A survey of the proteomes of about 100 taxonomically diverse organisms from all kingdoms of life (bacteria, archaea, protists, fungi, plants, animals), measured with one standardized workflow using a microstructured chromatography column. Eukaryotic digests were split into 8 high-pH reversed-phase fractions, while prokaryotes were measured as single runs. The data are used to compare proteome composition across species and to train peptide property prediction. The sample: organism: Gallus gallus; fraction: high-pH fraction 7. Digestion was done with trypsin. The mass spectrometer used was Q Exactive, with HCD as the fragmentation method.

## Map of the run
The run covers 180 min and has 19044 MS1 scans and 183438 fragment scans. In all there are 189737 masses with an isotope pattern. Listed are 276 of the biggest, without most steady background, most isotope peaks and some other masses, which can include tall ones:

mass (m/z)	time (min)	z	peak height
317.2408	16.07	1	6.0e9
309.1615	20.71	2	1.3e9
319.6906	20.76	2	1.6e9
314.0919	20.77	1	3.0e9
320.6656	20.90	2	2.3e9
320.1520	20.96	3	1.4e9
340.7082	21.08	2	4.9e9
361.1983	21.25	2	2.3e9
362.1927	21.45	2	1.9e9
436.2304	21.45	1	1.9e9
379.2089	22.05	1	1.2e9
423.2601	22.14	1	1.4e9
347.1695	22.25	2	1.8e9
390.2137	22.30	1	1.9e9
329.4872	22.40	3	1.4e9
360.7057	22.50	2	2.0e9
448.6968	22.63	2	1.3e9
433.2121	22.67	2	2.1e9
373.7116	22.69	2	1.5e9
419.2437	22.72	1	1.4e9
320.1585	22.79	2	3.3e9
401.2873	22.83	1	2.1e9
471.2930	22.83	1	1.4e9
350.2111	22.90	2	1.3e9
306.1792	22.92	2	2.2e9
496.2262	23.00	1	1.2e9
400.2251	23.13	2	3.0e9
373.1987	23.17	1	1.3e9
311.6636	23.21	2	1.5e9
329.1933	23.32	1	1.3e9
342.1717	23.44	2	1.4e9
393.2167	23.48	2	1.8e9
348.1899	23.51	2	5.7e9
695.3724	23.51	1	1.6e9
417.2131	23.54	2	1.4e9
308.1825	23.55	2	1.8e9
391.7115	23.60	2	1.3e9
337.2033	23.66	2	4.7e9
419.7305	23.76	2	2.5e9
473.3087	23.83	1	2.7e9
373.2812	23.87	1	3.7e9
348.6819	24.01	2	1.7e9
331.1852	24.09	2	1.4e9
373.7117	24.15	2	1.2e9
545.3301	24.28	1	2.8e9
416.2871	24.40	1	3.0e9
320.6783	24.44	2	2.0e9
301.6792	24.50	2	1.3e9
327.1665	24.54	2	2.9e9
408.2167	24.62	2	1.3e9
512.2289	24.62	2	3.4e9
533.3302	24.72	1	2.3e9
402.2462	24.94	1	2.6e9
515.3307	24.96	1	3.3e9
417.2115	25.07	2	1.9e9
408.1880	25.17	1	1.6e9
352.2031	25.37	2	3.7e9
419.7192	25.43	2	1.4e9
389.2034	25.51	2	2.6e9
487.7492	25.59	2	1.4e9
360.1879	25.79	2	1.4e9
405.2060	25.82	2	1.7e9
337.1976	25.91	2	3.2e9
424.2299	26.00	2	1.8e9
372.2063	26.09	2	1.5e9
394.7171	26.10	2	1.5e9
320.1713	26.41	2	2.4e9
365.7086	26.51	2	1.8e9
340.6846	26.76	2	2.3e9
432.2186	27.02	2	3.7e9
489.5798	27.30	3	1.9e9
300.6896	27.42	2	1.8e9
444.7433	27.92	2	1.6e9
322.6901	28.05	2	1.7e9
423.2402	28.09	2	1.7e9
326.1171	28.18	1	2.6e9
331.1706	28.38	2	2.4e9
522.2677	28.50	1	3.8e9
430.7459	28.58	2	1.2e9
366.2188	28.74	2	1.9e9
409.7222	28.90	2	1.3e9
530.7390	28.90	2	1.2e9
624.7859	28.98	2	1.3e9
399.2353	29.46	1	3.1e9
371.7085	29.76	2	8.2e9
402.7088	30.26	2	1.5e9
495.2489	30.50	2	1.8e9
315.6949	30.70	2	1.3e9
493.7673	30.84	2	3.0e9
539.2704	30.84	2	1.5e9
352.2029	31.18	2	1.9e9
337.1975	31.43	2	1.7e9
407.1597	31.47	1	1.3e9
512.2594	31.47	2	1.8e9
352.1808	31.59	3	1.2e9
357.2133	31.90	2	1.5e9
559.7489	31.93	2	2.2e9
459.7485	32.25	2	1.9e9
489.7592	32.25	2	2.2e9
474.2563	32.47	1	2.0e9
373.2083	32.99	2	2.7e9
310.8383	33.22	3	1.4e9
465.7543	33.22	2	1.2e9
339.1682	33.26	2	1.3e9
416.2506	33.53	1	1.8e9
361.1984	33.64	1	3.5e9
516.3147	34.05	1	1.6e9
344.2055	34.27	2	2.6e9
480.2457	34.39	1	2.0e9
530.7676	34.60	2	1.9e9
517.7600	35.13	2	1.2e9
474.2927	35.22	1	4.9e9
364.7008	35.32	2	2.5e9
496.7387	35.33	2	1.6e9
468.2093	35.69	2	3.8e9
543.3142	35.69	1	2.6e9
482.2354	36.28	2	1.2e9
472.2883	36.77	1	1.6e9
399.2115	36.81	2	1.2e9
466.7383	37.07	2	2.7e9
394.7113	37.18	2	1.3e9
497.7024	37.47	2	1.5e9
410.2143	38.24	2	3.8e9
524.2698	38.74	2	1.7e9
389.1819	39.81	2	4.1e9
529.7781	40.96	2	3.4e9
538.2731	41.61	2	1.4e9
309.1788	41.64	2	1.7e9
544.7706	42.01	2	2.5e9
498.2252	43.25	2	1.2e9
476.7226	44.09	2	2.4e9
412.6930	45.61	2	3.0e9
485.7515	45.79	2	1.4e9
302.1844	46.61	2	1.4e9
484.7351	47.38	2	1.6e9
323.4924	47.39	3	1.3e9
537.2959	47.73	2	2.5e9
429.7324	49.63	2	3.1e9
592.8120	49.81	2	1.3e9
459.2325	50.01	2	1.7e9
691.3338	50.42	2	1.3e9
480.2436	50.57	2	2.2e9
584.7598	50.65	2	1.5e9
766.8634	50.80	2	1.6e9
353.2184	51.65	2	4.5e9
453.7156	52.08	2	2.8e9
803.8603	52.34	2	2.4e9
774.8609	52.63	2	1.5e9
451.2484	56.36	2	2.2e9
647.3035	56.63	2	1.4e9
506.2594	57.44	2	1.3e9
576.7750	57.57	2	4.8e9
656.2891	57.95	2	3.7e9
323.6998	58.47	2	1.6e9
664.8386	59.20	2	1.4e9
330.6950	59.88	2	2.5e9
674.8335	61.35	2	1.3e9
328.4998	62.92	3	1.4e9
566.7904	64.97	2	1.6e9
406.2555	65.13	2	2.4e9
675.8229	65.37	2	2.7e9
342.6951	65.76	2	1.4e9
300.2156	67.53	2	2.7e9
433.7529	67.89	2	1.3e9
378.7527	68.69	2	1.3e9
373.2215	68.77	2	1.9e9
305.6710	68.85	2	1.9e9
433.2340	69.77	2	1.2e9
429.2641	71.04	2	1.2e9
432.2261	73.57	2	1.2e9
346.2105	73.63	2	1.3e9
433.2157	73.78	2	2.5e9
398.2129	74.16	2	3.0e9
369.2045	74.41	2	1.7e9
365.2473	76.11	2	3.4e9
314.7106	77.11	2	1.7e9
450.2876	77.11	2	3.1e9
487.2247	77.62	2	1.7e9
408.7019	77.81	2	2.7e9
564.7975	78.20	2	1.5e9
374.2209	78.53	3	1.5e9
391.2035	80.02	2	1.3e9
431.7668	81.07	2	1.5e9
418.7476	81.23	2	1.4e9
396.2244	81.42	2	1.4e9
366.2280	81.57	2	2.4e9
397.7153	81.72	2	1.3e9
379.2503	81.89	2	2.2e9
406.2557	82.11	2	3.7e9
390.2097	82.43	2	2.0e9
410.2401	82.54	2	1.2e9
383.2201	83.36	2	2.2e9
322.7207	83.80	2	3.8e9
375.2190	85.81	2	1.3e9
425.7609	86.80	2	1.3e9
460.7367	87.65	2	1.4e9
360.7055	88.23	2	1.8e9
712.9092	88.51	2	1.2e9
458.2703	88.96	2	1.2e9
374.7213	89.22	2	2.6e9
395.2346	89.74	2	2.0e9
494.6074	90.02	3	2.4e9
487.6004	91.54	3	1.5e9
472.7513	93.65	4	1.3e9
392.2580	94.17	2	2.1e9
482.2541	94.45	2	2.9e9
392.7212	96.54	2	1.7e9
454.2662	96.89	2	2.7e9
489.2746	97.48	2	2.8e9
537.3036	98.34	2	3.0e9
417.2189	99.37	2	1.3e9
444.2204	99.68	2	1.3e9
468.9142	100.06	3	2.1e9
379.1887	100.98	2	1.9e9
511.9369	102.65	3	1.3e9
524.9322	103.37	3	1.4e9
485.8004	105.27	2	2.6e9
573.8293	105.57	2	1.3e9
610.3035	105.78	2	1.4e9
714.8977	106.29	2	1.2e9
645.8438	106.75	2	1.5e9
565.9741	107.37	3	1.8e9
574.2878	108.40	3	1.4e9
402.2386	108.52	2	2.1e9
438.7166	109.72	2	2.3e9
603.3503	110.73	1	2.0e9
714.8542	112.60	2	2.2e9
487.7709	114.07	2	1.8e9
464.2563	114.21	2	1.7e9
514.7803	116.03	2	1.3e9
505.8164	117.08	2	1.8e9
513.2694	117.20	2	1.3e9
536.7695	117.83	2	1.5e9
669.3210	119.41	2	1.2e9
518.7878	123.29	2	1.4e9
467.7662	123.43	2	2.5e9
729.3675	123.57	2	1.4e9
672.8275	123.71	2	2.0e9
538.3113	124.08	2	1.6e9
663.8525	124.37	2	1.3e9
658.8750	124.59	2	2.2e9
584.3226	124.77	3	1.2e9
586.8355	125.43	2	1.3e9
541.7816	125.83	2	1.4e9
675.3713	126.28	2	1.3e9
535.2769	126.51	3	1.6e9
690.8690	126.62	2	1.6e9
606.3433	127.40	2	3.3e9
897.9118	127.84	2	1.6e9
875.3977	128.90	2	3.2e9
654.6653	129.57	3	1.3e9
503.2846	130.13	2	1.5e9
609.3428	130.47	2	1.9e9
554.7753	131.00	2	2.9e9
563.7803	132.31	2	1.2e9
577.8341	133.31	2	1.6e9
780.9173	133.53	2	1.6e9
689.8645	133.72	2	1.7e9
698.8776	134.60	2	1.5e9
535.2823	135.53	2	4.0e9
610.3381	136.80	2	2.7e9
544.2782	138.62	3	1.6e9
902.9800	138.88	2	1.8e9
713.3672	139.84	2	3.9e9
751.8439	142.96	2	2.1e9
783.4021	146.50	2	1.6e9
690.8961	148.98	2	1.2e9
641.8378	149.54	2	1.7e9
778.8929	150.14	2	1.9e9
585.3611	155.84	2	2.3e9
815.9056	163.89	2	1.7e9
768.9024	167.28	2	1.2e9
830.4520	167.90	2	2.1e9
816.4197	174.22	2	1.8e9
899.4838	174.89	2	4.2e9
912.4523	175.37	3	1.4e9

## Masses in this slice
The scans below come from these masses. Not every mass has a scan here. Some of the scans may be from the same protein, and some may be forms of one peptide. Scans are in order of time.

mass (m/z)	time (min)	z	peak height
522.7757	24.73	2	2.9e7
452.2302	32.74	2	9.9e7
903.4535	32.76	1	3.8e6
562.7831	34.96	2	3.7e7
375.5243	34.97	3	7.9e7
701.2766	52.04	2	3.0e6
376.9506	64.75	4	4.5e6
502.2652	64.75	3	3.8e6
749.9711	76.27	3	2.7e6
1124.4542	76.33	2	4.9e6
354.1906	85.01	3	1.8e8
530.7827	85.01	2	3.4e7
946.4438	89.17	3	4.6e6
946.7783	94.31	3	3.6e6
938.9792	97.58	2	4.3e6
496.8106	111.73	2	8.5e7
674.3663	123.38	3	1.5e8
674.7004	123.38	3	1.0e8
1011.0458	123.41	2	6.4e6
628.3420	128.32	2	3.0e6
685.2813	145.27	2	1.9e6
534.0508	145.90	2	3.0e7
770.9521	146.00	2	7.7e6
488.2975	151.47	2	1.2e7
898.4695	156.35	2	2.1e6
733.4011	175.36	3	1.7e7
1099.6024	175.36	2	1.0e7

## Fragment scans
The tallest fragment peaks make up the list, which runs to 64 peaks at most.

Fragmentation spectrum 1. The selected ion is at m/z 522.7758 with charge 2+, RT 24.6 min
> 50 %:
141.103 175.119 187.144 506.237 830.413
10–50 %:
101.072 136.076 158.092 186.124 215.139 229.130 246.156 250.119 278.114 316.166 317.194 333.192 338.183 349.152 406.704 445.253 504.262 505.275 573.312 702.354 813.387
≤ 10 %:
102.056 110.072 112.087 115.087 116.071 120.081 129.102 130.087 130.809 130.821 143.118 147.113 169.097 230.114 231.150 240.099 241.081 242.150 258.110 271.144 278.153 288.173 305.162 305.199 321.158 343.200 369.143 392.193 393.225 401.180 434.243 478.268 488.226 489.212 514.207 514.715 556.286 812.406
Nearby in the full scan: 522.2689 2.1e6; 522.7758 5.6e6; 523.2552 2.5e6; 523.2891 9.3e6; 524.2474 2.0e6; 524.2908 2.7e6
What each peak is: 175.12 y1, 246.16 y2, 317.19 y3, 445.25 y4, 573.31 y5, 702.35 y6, 830.41 y7, 215.14 b2, 343.20 b3, 158.09 y1-NH3, 229.13 y2-NH3, 556.29 y5-NH3, 812.41 y7-H2O, 813.39 y7-NH3, 406.70 y7-H2O++, 187.14 a2, 230.11 int QE-CO, 240.10 int QE-H2O, 242.15 int LQ, 258.11 int QE, 101.07 imm Q, 102.06 imm E, 112.09 imm R-NH3
Top hit: TLQEQQAAR
P(correct): 99%
Alternative assignments: nothing close
Source protein: Microtubule actin crosslinking factor 1 (MACF1, A0A8V0Z4R2)

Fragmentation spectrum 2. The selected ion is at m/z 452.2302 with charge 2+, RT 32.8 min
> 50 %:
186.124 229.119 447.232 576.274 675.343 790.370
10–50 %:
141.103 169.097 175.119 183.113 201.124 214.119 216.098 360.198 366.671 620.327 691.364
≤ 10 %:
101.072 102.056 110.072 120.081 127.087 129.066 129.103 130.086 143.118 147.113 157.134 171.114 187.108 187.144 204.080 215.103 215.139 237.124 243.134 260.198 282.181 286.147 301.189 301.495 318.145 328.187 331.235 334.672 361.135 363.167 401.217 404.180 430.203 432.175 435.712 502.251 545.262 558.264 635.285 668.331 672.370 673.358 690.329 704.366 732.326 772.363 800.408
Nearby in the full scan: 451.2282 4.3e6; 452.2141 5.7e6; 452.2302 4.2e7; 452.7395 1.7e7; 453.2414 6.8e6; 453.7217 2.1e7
What each peak is: 175.12 y1, 360.20 y3, 447.23 y4, 576.27 y5, 675.34 y6, 790.37 y7, 229.12 b2, 328.19 b3, 430.20 y4-NH3, 558.26 y5-H2O, 772.36 y7-H2O, 201.12 a2, 187.11 int DV-CO, 215.10 int DV, 101.07 imm Q, 102.06 imm E
Top hit: IDVESGQR
P(correct): 95%
Alternative assignments: nothing close
Source protein: Microtubule actin crosslinking factor 1 (MACF1, A0A8V0Z4R2)

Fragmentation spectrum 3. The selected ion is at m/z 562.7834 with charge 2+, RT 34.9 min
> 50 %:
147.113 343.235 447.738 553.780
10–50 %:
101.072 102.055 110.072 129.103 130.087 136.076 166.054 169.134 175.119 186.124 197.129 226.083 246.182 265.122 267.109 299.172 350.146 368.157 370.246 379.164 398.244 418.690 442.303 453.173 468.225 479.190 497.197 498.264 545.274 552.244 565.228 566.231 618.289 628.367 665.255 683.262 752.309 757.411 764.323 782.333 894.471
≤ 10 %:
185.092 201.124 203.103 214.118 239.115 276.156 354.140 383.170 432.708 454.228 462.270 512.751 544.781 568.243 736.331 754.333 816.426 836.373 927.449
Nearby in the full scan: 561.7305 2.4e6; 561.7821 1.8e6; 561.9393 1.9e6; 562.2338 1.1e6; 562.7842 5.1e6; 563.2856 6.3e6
What each peak is: 147.11 y1, 246.18 y2, 343.24 y3, 442.30 y4, 628.37 y6, 757.41 y7, 894.47 y8, 447.74 y8++, 498.26 y9++, 368.16 b3, 497.20 b4, 568.24 b5, 683.26 b6, 782.33 b7, 129.10 y1-H2O, 130.09 y1-NH3, 350.15 b3-H2O, 479.19 b4-H2O, 665.26 b6-H2O, 764.32 b7-H2O, 102.06 a1, 203.10 a2, 754.33 a7, 553.78 precursor-H2O++, 169.13 int VP-CO, 197.13 int VP, 239.12 int TH, 267.11 int HE, 453.17 int HEAD, 110.07 imm H
Top hit: ETHEADVPVK
P(correct): 99%
Alternative assignments: nothing close
Source protein: Microtubule actin crosslinking factor 1 (MACF1, A0A8V0Z4R2)

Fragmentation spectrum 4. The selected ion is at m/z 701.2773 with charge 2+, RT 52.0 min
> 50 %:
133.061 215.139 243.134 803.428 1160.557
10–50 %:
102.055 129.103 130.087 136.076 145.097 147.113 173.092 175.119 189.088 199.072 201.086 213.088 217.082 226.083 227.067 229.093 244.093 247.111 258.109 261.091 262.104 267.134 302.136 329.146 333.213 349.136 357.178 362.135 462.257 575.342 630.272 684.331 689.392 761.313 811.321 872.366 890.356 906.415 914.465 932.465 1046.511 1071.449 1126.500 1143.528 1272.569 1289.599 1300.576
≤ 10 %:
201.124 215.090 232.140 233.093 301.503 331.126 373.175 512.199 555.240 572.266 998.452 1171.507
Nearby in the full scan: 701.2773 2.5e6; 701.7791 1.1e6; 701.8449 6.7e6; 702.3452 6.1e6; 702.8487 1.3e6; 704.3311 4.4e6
What each peak is: 133.06 y1, 262.10 y2, 349.14 y3, 512.20 y4, 173.09 b2, 302.14 b3, 373.18 b4, 630.27 b6, 761.31 b7, 890.36 b8, 244.09 y2-H2O, 331.13 y3-H2O, 145.10 a2, 329.15 int AEQ, 102.06 imm E, 136.08 imm Y
Top hit: TAEAEQMEYSEN
P(correct): 99%
Alternative assignments: nothing close
Source protein: Microtubule actin crosslinking factor 1 (MACF1, A0A8V0Z4R2)

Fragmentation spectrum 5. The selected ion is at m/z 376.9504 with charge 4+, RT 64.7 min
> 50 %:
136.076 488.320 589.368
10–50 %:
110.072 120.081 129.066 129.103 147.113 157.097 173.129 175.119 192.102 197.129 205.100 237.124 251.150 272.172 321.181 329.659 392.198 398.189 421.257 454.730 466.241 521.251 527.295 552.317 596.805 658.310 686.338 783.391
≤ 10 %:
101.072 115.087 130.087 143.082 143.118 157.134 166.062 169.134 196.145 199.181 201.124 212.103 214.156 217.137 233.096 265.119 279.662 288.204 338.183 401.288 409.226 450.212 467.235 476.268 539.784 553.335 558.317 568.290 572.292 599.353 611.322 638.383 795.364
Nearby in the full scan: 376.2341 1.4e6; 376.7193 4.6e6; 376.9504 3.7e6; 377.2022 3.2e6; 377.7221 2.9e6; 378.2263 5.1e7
What each peak is: 175.12 y1, 450.21 y4, 521.25 y5, 658.31 y6, 329.66 y6++, 795.36 y7, 398.19 y7++, 454.73 y8++, 539.78 y10++, 568.29 y11++, 596.81 y12++, 466.24 b6-H2O, 101.07 a1, 214.16 a2, 421.26 int GILH, 110.07 imm H
Top hit: QIAGGGILHHASGMR
P(correct): 99%
Alternative assignments: nothing close
Source protein: Microtubule actin crosslinking factor 1 (MACF1, A0A8V0Z4R2)

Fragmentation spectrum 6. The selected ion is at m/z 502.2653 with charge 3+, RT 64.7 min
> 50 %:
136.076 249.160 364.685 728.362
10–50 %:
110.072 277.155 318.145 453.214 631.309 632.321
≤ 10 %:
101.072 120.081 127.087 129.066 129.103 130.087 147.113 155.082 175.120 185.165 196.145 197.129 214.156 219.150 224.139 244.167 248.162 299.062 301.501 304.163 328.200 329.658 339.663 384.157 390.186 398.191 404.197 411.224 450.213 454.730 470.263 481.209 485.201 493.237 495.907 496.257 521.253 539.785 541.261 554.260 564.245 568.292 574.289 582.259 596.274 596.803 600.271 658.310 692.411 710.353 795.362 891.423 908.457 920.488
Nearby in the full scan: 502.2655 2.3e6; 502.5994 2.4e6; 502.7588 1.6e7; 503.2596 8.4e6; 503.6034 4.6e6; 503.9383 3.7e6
Same neutral mass as scan 5, in a different charge state and at about the same time. The peaks in common include scan 5's y6, y6++, y7, y7++, y8++, y10++, y11++ and y12++.
What each peak is: 175.12 y1, 450.21 y4, 521.25 y5, 658.31 y6, 329.66 y6++, 795.36 y7, 398.19 y7++, 908.46 y8, 454.73 y8++, 539.79 y10++, 568.29 y11++, 596.80 y12++, 632.32 y13++, 891.42 y8-NH3, 224.14 b2-H2O, 692.41 b8-H2O, 101.07 a1, 214.16 a2, 496.26 precursor-H2O+++, 110.07 imm H
Top hit: QIAGGGILHHASGMR
P(correct): 99%
Alternative assignments: nothing close
Source protein: Microtubule actin crosslinking factor 1 (MACF1, A0A8V0Z4R2)

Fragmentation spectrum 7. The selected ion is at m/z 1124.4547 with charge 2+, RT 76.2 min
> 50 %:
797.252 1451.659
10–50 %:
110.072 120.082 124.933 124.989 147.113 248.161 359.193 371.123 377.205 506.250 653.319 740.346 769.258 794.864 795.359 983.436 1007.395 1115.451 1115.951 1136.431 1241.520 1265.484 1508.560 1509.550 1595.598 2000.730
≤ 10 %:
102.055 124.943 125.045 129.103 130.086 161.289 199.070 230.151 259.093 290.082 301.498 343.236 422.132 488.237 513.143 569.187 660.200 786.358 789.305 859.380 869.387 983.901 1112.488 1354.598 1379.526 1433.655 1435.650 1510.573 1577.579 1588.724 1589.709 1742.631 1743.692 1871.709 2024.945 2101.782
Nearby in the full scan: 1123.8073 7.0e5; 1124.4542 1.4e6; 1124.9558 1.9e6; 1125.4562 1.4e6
What each peak is: 147.11 y1, 248.16 y2, 377.21 y3, 506.25 y4, 653.32 y5, 740.35 y6, 869.39 y7, 983.44 y8, 1112.49 y9, 1241.52 y10, 1354.60 y11, 1451.66 y12, 1588.72 y13, 794.86 y13++, 859.38 y14++, 371.12 b4, 660.20 b6, 797.25 b7, 1007.40 b9, 1136.43 b10, 1265.48 b11, 1379.53 b12, 1508.56 b13, 1595.60 b14, 1742.63 b15, 1871.71 b16, 2000.73 b17, 2101.78 b18, 129.10 y1-H2O, 130.09 y1-NH3, 230.15 y2-H2O, 359.19 y3-H2O, 488.24 y4-H2O, 1433.66 y12-H2O, 786.36 y13-NH3++, 513.14 b5-H2O, 1577.58 b14-H2O, 789.31 b14-H2O++, 102.06 a1, 199.07 a2, 769.26 a7, 1115.45 precursor-H2O++, 1115.95 precursor-NH3++, 259.09 int EE, 290.08 int C(cam)E, 110.07 imm H, 120.08 imm F
Top hit: EN(-nh3)GSC(cam)EHPLEENESFEETK
P(correct): 70%
Alternative assignments: something else (confidence 30%)
Source protein: Microtubule actin crosslinking factor 1 (MACF1, A0A8V0Z4R2), if the peptide is right

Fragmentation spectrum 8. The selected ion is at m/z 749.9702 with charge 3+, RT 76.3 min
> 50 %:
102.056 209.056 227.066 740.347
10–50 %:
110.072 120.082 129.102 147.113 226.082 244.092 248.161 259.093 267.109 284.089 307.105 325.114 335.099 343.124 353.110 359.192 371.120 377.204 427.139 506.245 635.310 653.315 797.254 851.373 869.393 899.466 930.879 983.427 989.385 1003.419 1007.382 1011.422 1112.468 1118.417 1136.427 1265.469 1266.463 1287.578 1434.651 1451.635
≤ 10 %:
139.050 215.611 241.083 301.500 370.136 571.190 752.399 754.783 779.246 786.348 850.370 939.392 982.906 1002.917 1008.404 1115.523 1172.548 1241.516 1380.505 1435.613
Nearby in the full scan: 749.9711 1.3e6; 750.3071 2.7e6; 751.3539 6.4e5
What each peak is: 147.11 y1, 248.16 y2, 377.20 y3, 506.25 y4, 653.32 y5, 740.35 y6, 869.39 y7, 983.43 y8, 1112.47 y9, 1241.52 y10, 1451.64 y12, 939.39 y15++, 982.91 y16++, 1011.42 y17++, 227.07 b2, 284.09 b3, 371.12 b4, 797.25 b7, 1007.38 b9, 1136.43 b10, 1265.47 b11, 754.78 b13++, 129.10 y1-H2O, 359.19 y3-H2O, 635.31 y5-H2O, 851.37 y7-H2O, 1434.65 y12-NH3, 786.35 y13-NH3++, 850.37 y14-H2O++, 930.88 y15-NH3++, 1002.92 y17-NH3++, 209.06 b2-H2O, 353.11 b4-H2O, 779.25 b7-H2O, 989.39 b9-H2O, 1118.42 b10-H2O, 102.06 a1, 343.12 a4, 226.08 int EN-H2O, 241.08 int EE-H2O, 244.09 int EN, 259.09 int EE, 267.11 int EH, 427.14 int C(cam)EH, 110.07 imm H, 120.08 imm F, 1003.42 y17-NH3++ 13C, 1266.46 b11 13C
Top hit: EN(-nh3)GSC(cam)EHPLEENESFEETK
P(correct): 70%
Alternative assignments: something else (confidence 30%)
Source protein: Microtubule actin crosslinking factor 1 (MACF1, A0A8V0Z4R2), if the peptide is right

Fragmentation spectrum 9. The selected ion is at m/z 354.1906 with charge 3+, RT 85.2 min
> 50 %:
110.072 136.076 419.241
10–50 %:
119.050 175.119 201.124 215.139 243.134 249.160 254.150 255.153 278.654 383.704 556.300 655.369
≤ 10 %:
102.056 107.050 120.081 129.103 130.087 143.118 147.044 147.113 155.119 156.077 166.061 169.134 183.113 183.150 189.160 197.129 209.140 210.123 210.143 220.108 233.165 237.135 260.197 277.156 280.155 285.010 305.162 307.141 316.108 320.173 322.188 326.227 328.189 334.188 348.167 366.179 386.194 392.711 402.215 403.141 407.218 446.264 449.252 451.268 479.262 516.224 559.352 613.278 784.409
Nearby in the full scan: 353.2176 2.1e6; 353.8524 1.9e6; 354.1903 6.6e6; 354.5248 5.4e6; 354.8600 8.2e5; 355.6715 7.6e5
What each peak is: 175.12 y1, 322.19 y2, 419.24 y3, 210.12 y3++, 556.30 y4, 278.65 y4++, 655.37 y5, 328.19 y5++, 784.41 y6, 392.71 y6++, 449.25 y7++, 277.16 b2, 305.16 y2-NH3, 402.22 y3-NH3, 383.70 y6-H2O++, 249.16 a2, 209.14 int VH-CO, 215.14 int LE-CO, 237.14 int VH, 243.13 int LE, 334.19 int VHP, 348.17 int EVH-H2O, 366.18 int EVH, 479.26 int LEVH, 102.06 imm E, 110.07 imm H, 120.08 imm F, 136.08 imm Y
Top hit: YLEVHPFR
P(correct): 99%
Alternative assignments: nothing close
Source protein: Microtubule actin crosslinking factor 1 (MACF1, A0A8V0Z4R2)

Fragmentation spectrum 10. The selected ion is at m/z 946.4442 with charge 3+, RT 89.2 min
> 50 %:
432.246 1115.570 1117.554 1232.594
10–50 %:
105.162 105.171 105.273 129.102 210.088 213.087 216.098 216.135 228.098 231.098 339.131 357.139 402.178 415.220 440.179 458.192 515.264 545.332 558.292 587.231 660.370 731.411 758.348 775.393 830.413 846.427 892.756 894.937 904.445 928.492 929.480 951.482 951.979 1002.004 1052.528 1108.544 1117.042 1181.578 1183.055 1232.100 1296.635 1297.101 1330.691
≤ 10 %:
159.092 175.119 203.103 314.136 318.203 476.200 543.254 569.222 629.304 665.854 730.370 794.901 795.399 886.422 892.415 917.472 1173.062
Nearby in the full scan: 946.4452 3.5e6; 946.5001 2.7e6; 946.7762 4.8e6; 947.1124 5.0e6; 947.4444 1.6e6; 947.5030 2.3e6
What each peak is: 175.12 y1, 660.37 y6, 775.39 y7, 846.43 y8, 917.47 y9, 1115.57 y11, 558.29 y11++, 1330.69 y13, 665.85 y13++, 730.37 y14++, 794.90 y15++, 830.41 y16++, 894.94 y17++, 951.48 y18++, 1002.00 y19++, 1052.53 y20++, 1117.04 y21++, 1181.58 y22++, 1232.10 y23++, 1296.64 y24++, 476.20 b5, 886.42 y17-NH3++, 1108.54 y21-NH3++, 1173.06 y22-NH3++, 228.10 b3-H2O, 357.14 b4-H2O, 458.19 b5-H2O, 587.23 b6-H2O, 203.10 int TT, 213.09 int TE-H2O, 216.14 int SK, 231.10 int TE, 415.22 int TIEA, 795.40 y15++ 13C, 951.98 y18++ 13C, 1232.59 y23++ 13C
Top hit: GSTETEETTIEAEESKPTAADGVESIR
P(correct): 99%
Alternative assignments: nothing close
Source protein: Microtubule actin crosslinking factor 1 (MACF1, A0A8V0Z4R2)

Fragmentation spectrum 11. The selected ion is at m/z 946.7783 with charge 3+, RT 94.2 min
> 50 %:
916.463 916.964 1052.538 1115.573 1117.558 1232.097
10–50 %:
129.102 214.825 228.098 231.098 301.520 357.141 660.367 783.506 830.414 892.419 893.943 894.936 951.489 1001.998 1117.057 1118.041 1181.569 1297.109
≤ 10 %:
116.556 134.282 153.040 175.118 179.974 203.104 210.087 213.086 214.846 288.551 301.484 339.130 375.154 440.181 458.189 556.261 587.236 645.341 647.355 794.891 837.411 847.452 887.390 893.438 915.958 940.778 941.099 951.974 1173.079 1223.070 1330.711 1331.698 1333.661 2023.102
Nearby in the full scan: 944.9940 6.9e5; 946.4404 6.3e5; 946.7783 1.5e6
What each peak is: 175.12 y1, 660.37 y6, 1115.57 y11, 1330.71 y13, 794.89 y15++, 830.41 y16++, 894.94 y17++, 951.49 y18++, 1002.00 y19++, 1052.54 y20++, 1117.06 y21++, 1181.57 y22++, 1232.10 y23++, 375.15 b4, 1223.07 y23-H2O++, 228.10 b3-H2O, 357.14 b4-H2O, 458.19 b5-H2O, 587.24 b6-H2O, 940.78 precursor-NH3+++, 203.10 int TT, 213.09 int TE-H2O, 231.10 int TE, 1117.56 y21++ 13C
Top hit: GSTETEETTIEAEESKPTAADGVESIR via the M+1 peak
P(correct): 99%
Alternative assignments: nothing close
Source protein: Microtubule actin crosslinking factor 1 (MACF1, A0A8V0Z4R2)

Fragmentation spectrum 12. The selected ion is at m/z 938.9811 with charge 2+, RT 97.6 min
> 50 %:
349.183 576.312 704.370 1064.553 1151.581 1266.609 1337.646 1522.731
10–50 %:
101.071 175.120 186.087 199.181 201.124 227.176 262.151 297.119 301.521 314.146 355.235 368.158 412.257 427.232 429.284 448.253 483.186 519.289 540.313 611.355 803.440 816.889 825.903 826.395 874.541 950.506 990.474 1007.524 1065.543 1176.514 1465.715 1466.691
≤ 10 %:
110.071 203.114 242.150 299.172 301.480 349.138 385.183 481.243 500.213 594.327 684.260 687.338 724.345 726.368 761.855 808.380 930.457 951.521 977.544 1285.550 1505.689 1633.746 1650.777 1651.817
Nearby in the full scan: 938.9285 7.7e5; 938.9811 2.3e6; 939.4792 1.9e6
What each peak is: 175.12 y1, 262.15 y2, 349.18 y3, 448.25 y4, 519.29 y5, 576.31 y6, 704.37 y7, 803.44 y8, 950.51 y9, 1007.52 y10, 1064.55 y11, 1151.58 y12, 1266.61 y13, 1337.65 y14, 1465.72 y15, 1522.73 y16, 1650.78 y17, 825.90 y17++, 227.18 b2, 355.24 b3, 412.26 b4, 540.31 b5, 611.36 b6, 687.34 y7-NH3, 724.35 y15-H2O++, 1505.69 y16-NH3, 1633.75 y17-NH3, 816.89 y17-H2O++, 594.33 b6-NH3, 199.18 a2, 930.46 precursor-NH3++, 186.09 int QG, 242.15 int LQ, 299.17 int LQG, 314.15 int QGQ, 385.18 int QGQA, 427.23 int LQGQ, 101.07 imm Q
Top hit: LLQGQADSGGFVQGAVSSR
P(correct): 99%
Alternative assignments: nothing close
Source protein: Microtubule actin crosslinking factor 1 (MACF1, A0A8V0Z4R2)

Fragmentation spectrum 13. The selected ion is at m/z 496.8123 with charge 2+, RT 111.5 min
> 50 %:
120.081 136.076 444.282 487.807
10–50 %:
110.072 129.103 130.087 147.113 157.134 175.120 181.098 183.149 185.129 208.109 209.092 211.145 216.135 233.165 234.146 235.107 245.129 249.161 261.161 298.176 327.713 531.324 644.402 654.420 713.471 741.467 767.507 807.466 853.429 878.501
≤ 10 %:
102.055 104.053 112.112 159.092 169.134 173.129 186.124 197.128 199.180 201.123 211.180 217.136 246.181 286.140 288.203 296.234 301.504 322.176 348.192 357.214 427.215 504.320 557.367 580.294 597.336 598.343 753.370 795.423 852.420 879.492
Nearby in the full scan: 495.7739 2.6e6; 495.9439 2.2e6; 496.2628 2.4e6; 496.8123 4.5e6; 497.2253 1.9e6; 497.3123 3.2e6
What each peak is: 147.11 y1, 234.15 y2, 444.28 y4, 557.37 y5, 654.42 y6, 327.71 y6++, 767.51 y7, 129.10 y1-H2O, 130.09 y1-NH3, 216.14 y2-H2O, 208.11 b2-H2O, 209.09 b2-NH3, 322.18 b3-NH3, 741.47 b7-H2O, 487.81 precursor-H2O++, 298.18 int PIS
Top hit: QPLPIPISK
P(correct): 99%
Alternative assignments: nothing close
Source protein: Microtubule actin crosslinking factor 1 (MACF1, A0A8V0Z4R2)

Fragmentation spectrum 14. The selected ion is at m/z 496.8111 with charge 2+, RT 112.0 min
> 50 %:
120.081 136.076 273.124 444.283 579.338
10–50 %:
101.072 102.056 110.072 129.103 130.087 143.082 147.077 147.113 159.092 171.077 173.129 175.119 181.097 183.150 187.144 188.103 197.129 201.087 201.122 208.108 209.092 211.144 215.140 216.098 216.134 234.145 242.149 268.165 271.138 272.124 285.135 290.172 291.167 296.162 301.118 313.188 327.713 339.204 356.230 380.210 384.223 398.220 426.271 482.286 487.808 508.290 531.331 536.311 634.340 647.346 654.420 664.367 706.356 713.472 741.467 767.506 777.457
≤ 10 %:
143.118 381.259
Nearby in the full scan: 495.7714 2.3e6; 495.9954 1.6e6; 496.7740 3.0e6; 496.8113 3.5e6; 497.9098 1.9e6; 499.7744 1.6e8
Same precursor as scan 13. Recurring here: that scan's y1, y2, y4, y6, y6++ and y7.
What each peak is: 147.11 y1, 234.15 y2, 444.28 y4, 654.42 y6, 327.71 y6++, 767.51 y7, 339.20 b3, 129.10 y1-H2O, 130.09 y1-NH3, 216.13 y2-H2O, 426.27 y4-H2O, 208.11 b2-H2O, 209.09 b2-NH3, 531.33 b5-H2O, 741.47 b7-H2O, 101.07 a1, 487.81 precursor-H2O++
Top hit: QPLPIPISK
P(correct): 99%
Alternative assignments: nothing close
Source protein: Microtubule actin crosslinking factor 1 (MACF1, A0A8V0Z4R2)

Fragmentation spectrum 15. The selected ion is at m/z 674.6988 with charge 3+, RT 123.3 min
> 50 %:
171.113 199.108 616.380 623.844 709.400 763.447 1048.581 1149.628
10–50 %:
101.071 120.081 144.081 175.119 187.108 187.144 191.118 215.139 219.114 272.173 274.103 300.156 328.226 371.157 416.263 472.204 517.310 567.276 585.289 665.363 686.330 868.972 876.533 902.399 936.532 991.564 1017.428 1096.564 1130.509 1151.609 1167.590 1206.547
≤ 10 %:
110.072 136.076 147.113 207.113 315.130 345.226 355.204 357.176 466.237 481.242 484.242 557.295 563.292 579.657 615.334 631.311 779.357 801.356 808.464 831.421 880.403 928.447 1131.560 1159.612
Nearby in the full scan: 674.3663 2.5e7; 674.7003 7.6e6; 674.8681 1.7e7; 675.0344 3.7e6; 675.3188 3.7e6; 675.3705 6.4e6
What each peak is: 147.11 y1, 709.40 y7, 355.20 y7++, 808.46 y8, 936.53 y10, 1096.56 y11, 1167.59 y12, 215.14 b2, 328.23 b3, 187.14 a2, 110.07 imm H
Top hit: TLLLNEAVAC(cam)GAVPGHTAVK via the M+1 peak
P(correct): 85%
Alternative assignments: TLLLN(deam)EAVAC(cam)GAVPGHTAVK (confidence 5%)
The 1 Da shift has two readings: isotope or deamidation.
Source protein: Microtubule actin crosslinking factor 1 (MACF1, A0A8V0Z4R2)

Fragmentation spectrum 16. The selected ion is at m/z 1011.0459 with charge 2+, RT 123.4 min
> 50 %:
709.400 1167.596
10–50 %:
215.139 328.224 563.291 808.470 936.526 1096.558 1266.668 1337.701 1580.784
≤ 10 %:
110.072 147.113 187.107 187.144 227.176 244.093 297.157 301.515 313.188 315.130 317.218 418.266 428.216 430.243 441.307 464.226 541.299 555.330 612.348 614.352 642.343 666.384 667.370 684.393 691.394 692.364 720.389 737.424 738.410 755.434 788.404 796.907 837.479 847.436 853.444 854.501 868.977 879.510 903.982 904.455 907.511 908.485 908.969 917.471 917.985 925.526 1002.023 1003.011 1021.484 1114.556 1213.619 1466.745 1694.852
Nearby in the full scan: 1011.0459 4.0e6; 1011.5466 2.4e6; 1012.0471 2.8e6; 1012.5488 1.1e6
What each peak is: 147.11 y1, 317.22 y3, 418.27 y4, 555.33 y5, 612.35 y6, 709.40 y7, 808.47 y8, 879.51 y9, 936.53 y10, 1096.56 y11, 1167.60 y12, 1266.67 y13, 1337.70 y14, 1580.78 y16, 847.44 y17++, 903.98 y18++, 215.14 b2, 328.22 b3, 441.31 b4, 684.39 b6, 755.43 b7, 854.50 b8, 1213.62 b12, 691.39 y7-H2O, 666.38 b6-H2O, 667.37 b6-NH3, 737.42 b7-H2O, 738.41 b7-NH3, 837.48 b8-NH3, 187.14 a2, 227.18 int LL, 244.09 int NE, 315.13 int NEA, 428.22 int LNEA, 464.23 int PGHTA, 563.29 int PGHTAV, 110.07 imm H
Top hit: TLLLNEAVAC(cam)GAVPGHTAVK
P(correct): 99%
Alternative assignments: nothing close
Source protein: Microtubule actin crosslinking factor 1 (MACF1, A0A8V0Z4R2)

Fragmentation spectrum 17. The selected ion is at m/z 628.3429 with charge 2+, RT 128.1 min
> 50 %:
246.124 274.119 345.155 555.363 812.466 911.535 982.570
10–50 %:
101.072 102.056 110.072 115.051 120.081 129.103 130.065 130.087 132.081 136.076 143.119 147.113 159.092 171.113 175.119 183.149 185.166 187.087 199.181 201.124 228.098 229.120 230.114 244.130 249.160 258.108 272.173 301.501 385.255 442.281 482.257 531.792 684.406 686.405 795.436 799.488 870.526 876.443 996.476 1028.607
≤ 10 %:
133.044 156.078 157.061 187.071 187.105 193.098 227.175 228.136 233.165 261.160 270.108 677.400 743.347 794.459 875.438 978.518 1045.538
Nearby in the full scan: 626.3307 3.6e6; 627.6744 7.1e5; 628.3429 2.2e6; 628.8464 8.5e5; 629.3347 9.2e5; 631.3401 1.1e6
What each peak is: 175.12 y1, 272.17 y2, 385.26 y3, 555.36 y5, 684.41 y6, 812.47 y7, 911.54 y8, 982.57 y9, 274.12 b2, 345.16 b3, 794.46 y7-H2O, 795.44 y7-NH3, 246.12 a2, 143.12 int AV-CO, 171.11 int AV, 187.07 int EG, 199.18 int LL-CO, 227.18 int LL, 228.14 int VQ, 230.11 int QE-CO, 258.11 int QE, 101.07 imm Q, 102.06 imm E, 159.09 imm W
Top hit: SWAVQEGLLPR
P(correct): 99%
Alternative assignments: nothing close
Source protein: Microtubule actin crosslinking factor 1 (MACF1, A0A8V0Z4R2)

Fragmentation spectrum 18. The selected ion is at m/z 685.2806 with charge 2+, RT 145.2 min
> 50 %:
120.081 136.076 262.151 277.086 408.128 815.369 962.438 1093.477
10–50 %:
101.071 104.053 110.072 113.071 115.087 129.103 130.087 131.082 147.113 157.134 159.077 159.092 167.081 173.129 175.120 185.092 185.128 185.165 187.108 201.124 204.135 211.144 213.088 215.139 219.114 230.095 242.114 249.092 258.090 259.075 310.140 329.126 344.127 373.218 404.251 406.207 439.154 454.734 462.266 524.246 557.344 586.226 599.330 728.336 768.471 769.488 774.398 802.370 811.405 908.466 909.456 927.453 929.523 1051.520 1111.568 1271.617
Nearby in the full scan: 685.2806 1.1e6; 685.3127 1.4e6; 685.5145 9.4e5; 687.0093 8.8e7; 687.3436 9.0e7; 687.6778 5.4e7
What each peak is: 175.12 y1, 262.15 y2, 524.25 y4, 728.34 y6, 815.37 y7, 962.44 y8, 1093.48 y9, 277.09 b2, 408.13 b3, 213.09 b2-CH4SO, 259.08 b2-H2O, 344.13 b3-CH4SO, 249.09 a2, 104.05 imm M, 120.08 imm F
Top hit: M(ox)EMFSGFFDSR
P(correct): 99%
Alternative assignments: nothing close
Source protein: Microtubule actin crosslinking factor 1 (MACF1, A0A8V0Z4R2)

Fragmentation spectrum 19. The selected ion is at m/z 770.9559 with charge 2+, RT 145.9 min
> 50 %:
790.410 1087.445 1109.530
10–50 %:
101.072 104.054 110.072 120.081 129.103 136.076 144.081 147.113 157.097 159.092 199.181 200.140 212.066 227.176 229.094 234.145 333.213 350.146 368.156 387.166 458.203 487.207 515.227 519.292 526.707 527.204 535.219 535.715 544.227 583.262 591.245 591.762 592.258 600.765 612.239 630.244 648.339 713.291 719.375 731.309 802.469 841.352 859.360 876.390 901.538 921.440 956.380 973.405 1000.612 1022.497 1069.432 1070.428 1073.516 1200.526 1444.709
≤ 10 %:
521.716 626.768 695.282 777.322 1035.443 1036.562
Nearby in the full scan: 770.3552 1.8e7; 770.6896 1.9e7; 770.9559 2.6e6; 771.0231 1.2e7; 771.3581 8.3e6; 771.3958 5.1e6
What each peak is: 147.11 y1, 802.47 y8, 901.54 y9, 1000.61 y10, 227.18 b2, 129.10 y1-H2O, 199.18 a2, 101.07 imm Q
Top hit: LLEGQVVTGGIVDLK
P(correct): 55%
Alternative assignments: something else (confidence 45%)
Source protein: Microtubule actin crosslinking factor 1 (MACF1, A0A8V0Z4R2), if the peptide is right
Further peaks fit a co-eluting peptide: ETHFDTQNNISTMAAEWVSK (3+), giving 234.15 y2, 333.21 y3, 368.16 b3, 515.23 b4, 519.29 y4, 648.34 y5, 719.38 y6, 790.41 y7, 859.36 b7, 973.41 b8, 1022.50 y9, 1087.45 b9, 1109.53 y10, 1200.53 b10

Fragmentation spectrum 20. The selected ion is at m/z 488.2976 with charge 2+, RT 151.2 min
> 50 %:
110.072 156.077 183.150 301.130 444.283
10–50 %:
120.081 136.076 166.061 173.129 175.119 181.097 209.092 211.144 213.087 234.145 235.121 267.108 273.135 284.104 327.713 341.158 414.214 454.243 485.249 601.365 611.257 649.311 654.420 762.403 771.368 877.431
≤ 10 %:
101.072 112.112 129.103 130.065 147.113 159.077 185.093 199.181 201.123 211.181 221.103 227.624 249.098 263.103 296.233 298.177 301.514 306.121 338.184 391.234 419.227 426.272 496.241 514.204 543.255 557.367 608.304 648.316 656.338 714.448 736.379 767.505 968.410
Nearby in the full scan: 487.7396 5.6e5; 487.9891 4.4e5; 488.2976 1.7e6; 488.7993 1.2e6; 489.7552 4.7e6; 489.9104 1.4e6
Relative to scan 14, this peptide measures about 17.03 Da lighter. Recurring here: that scan's y1, y2, y4, y6, y6++ and y7.
What each peak is: 147.11 y1, 234.15 y2, 444.28 y4, 557.37 y5, 654.42 y6, 327.71 y6++, 767.51 y7, 209.09 b2, 419.23 b4, 129.10 y1-H2O, 426.27 y4-H2O, 181.10 a2, 391.23 a4, 298.18 int PIS, 101.07 imm Q
Top hit: (pyro)-QPLPIPISK
P(correct): 99%
Alternative assignments: nothing close
Source protein: Microtubule actin crosslinking factor 1 (MACF1, A0A8V0Z4R2)

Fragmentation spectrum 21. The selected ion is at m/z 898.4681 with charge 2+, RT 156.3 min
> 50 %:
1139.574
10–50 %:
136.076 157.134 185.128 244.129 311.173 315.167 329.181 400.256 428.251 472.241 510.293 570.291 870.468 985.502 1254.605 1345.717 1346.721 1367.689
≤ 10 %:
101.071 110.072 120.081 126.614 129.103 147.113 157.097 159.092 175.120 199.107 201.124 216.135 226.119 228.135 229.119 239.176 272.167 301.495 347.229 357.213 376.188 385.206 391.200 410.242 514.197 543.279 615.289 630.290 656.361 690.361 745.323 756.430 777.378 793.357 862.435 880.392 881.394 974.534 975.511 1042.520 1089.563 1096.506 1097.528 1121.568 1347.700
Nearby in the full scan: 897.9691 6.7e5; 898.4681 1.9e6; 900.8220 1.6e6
What each peak is: 147.11 y1, 347.23 y3, 510.29 y4, 756.43 y6, 870.47 y7, 985.50 y8, 1042.52 y9, 1139.57 y10, 570.29 y10++, 1254.61 y11, 1367.69 y12, 185.13 b2, 329.18 b4, 428.25 b5, 656.36 b7, 129.10 y1-H2O, 1121.57 y10-H2O, 311.17 b4-H2O, 410.24 b5-H2O, 157.13 a2, 400.26 a5, 157.10 int GV, 201.12 int IS, 226.12 int SGV-H2O, 229.12 int LD, 244.13 int SGV, 357.21 int ISGV, 385.21 int GVLD, 630.29 int PGN(deam)NFV, 120.08 imm F, 136.08 imm Y
Top hit: AISGVLDPGN(deam)NFVYSIK via the M+1 peak
P(correct): 85%
Alternative assignments: AISGVLDPGNN(deam)FVYSIK via the M+1 peak (confidence 5%)
Source protein: Microtubule actin crosslinking factor 1 (MACF1, A0A8V0Z4R2)

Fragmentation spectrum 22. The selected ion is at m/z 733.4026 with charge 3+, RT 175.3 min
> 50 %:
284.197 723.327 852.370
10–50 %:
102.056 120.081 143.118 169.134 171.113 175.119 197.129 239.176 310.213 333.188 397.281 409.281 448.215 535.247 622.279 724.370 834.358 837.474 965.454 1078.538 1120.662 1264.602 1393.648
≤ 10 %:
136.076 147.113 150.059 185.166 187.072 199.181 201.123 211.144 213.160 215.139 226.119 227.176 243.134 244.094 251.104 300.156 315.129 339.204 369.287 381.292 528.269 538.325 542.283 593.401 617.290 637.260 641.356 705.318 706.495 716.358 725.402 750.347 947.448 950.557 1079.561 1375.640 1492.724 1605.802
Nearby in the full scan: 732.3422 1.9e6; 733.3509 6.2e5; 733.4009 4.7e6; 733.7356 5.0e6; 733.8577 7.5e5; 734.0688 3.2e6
What each peak is: 175.12 y1, 333.19 y3, 448.22 y4, 535.25 y5, 622.28 y6, 723.33 y7, 852.37 y8, 965.45 y9, 1078.54 y10, 1264.60 y12, 1393.65 y13, 1492.72 y14, 1605.80 y15, 171.11 b2, 284.20 b3, 397.28 b4, 593.40 b6, 1120.66 b11, 705.32 y7-H2O, 834.36 y8-H2O, 947.45 y9-H2O, 1375.64 y13-H2O, 143.12 a2, 369.29 a4, 169.13 int PV-CO, 185.17 int VI-CO, 187.07 int EG, 197.13 int PV, 199.18 int LL-CO, 211.14 int LP, 213.16 int VI, 215.14 int EL-CO, 227.18 int LL, 243.13 int EL, 300.16 int GEL, 310.21 int LPV, 409.28 int PVIV, 538.33 int PVIVE, 102.06 imm E
Top hit: GLLLPVIVEGELLETSSDSAR
P(correct): 99%
Alternative assignments: nothing close
Source protein: Microtubule actin crosslinking factor 1 (MACF1, A0A8V0Z4R2)

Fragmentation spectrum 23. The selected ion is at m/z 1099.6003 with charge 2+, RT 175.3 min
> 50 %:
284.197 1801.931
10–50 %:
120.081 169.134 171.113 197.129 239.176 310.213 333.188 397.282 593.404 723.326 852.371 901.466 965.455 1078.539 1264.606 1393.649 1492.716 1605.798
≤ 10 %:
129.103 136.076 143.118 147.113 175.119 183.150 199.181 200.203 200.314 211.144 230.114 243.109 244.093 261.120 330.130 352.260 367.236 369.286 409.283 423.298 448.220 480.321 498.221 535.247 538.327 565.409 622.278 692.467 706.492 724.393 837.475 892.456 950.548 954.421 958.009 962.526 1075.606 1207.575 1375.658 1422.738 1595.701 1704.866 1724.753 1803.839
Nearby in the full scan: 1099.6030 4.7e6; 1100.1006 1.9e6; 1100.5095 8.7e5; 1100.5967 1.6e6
Same neutral mass as scan 22, in a different charge state and at about the same time. Shared peaks include that scan's y7, y8, y9, y10, y12, y13, y14 and y15.
What each peak is: 175.12 y1, 333.19 y3, 448.22 y4, 535.25 y5, 622.28 y6, 723.33 y7, 852.37 y8, 965.46 y9, 1078.54 y10, 1207.58 y11, 1264.61 y12, 1393.65 y13, 1492.72 y14, 1605.80 y15, 1704.87 y16, 1801.93 y17, 901.47 y17++, 958.01 y18++, 171.11 b2, 284.20 b3, 397.28 b4, 593.40 b6, 706.49 b7, 892.46 y17-H2O++, 143.12 a2, 369.29 a4, 565.41 a6, 169.13 int PV-CO, 183.15 int LP-CO, 197.13 int PV, 211.14 int LP, 310.21 int LPV, 409.28 int PVIV, 423.30 int LLPV, 538.33 int PVIVE
Top hit: GLLLPVIVEGELLETSSDSAR
P(correct): 99%
Alternative assignments: nothing close
Source protein: Microtubule actin crosslinking factor 1 (MACF1, A0A8V0Z4R2)

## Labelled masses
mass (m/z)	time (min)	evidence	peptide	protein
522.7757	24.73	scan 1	TLQEQQAAR	MACF1
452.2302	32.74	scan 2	IDVESGQR	MACF1
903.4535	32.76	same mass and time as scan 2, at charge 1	IDVESGQR	MACF1
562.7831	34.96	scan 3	ETHEADVPVK	MACF1
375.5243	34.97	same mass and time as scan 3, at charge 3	ETHEADVPVK	MACF1
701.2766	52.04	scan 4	TAEAEQMEYSEN	MACF1
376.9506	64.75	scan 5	QIAGGGILHHASGMR	MACF1
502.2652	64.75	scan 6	QIAGGGILHHASGMR	MACF1
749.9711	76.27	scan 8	EN(-nh3)GSC(cam)EHPLEENESFEETK (uncertain)	MACF1, if the peptide is right
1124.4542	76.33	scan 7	EN(-nh3)GSC(cam)EHPLEENESFEETK (uncertain)	MACF1, if the peptide is right
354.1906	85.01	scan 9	YLEVHPFR	MACF1
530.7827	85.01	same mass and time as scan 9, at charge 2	YLEVHPFR	MACF1
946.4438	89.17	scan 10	GSTETEETTIEAEESKPTAADGVESIR	MACF1
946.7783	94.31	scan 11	GSTETEETTIEAEESKPTAADGVESIR via the M+1 peak	MACF1
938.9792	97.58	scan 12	LLQGQADSGGFVQGAVSSR	MACF1
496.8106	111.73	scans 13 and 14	QPLPIPISK	MACF1
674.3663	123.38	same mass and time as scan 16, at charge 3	TLLLNEAVAC(cam)GAVPGHTAVK	MACF1
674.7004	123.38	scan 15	TLLLNEAVAC(cam)GAVPGHTAVK via the M+1 peak	MACF1
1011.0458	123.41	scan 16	TLLLNEAVAC(cam)GAVPGHTAVK	MACF1
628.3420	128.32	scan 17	SWAVQEGLLPR	MACF1
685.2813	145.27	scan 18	M(ox)EMFSGFFDSR	MACF1
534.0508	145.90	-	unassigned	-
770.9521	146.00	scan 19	LLEGQVVTGGIVDLK (uncertain)	MACF1, if the peptide is right
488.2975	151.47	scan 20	(pyro)-QPLPIPISK	MACF1
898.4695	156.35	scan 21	AISGVLDPGN(deam)NFVYSIK via the M+1 peak	MACF1
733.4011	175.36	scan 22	GLLLPVIVEGELLETSSDSAR	MACF1
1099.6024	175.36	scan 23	GLLLPVIVEGELLETSSDSAR	MACF1

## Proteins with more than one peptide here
- Scans 1, 2, 3, 4, 5, 6, 9, 10, 11, 12, 13, 14, 15, 16, 17, 18, 20, 21, 22 and 23: 14 peptides of Microtubule actin crosslinking factor 1 (MACF1, A0A8V0Z4R2). These scans cover residues 2126-2152, 2228-2239, 2297-2316, 2321-2331, 2361-2377, 2493-2507, 2588-2598, 2634-2649, 2679-2697, 2960-2969, 3036-3044, 3227-3247 and 3501-3509 of its 7412 residues. Scans 7, 8 and 19 may belong here too.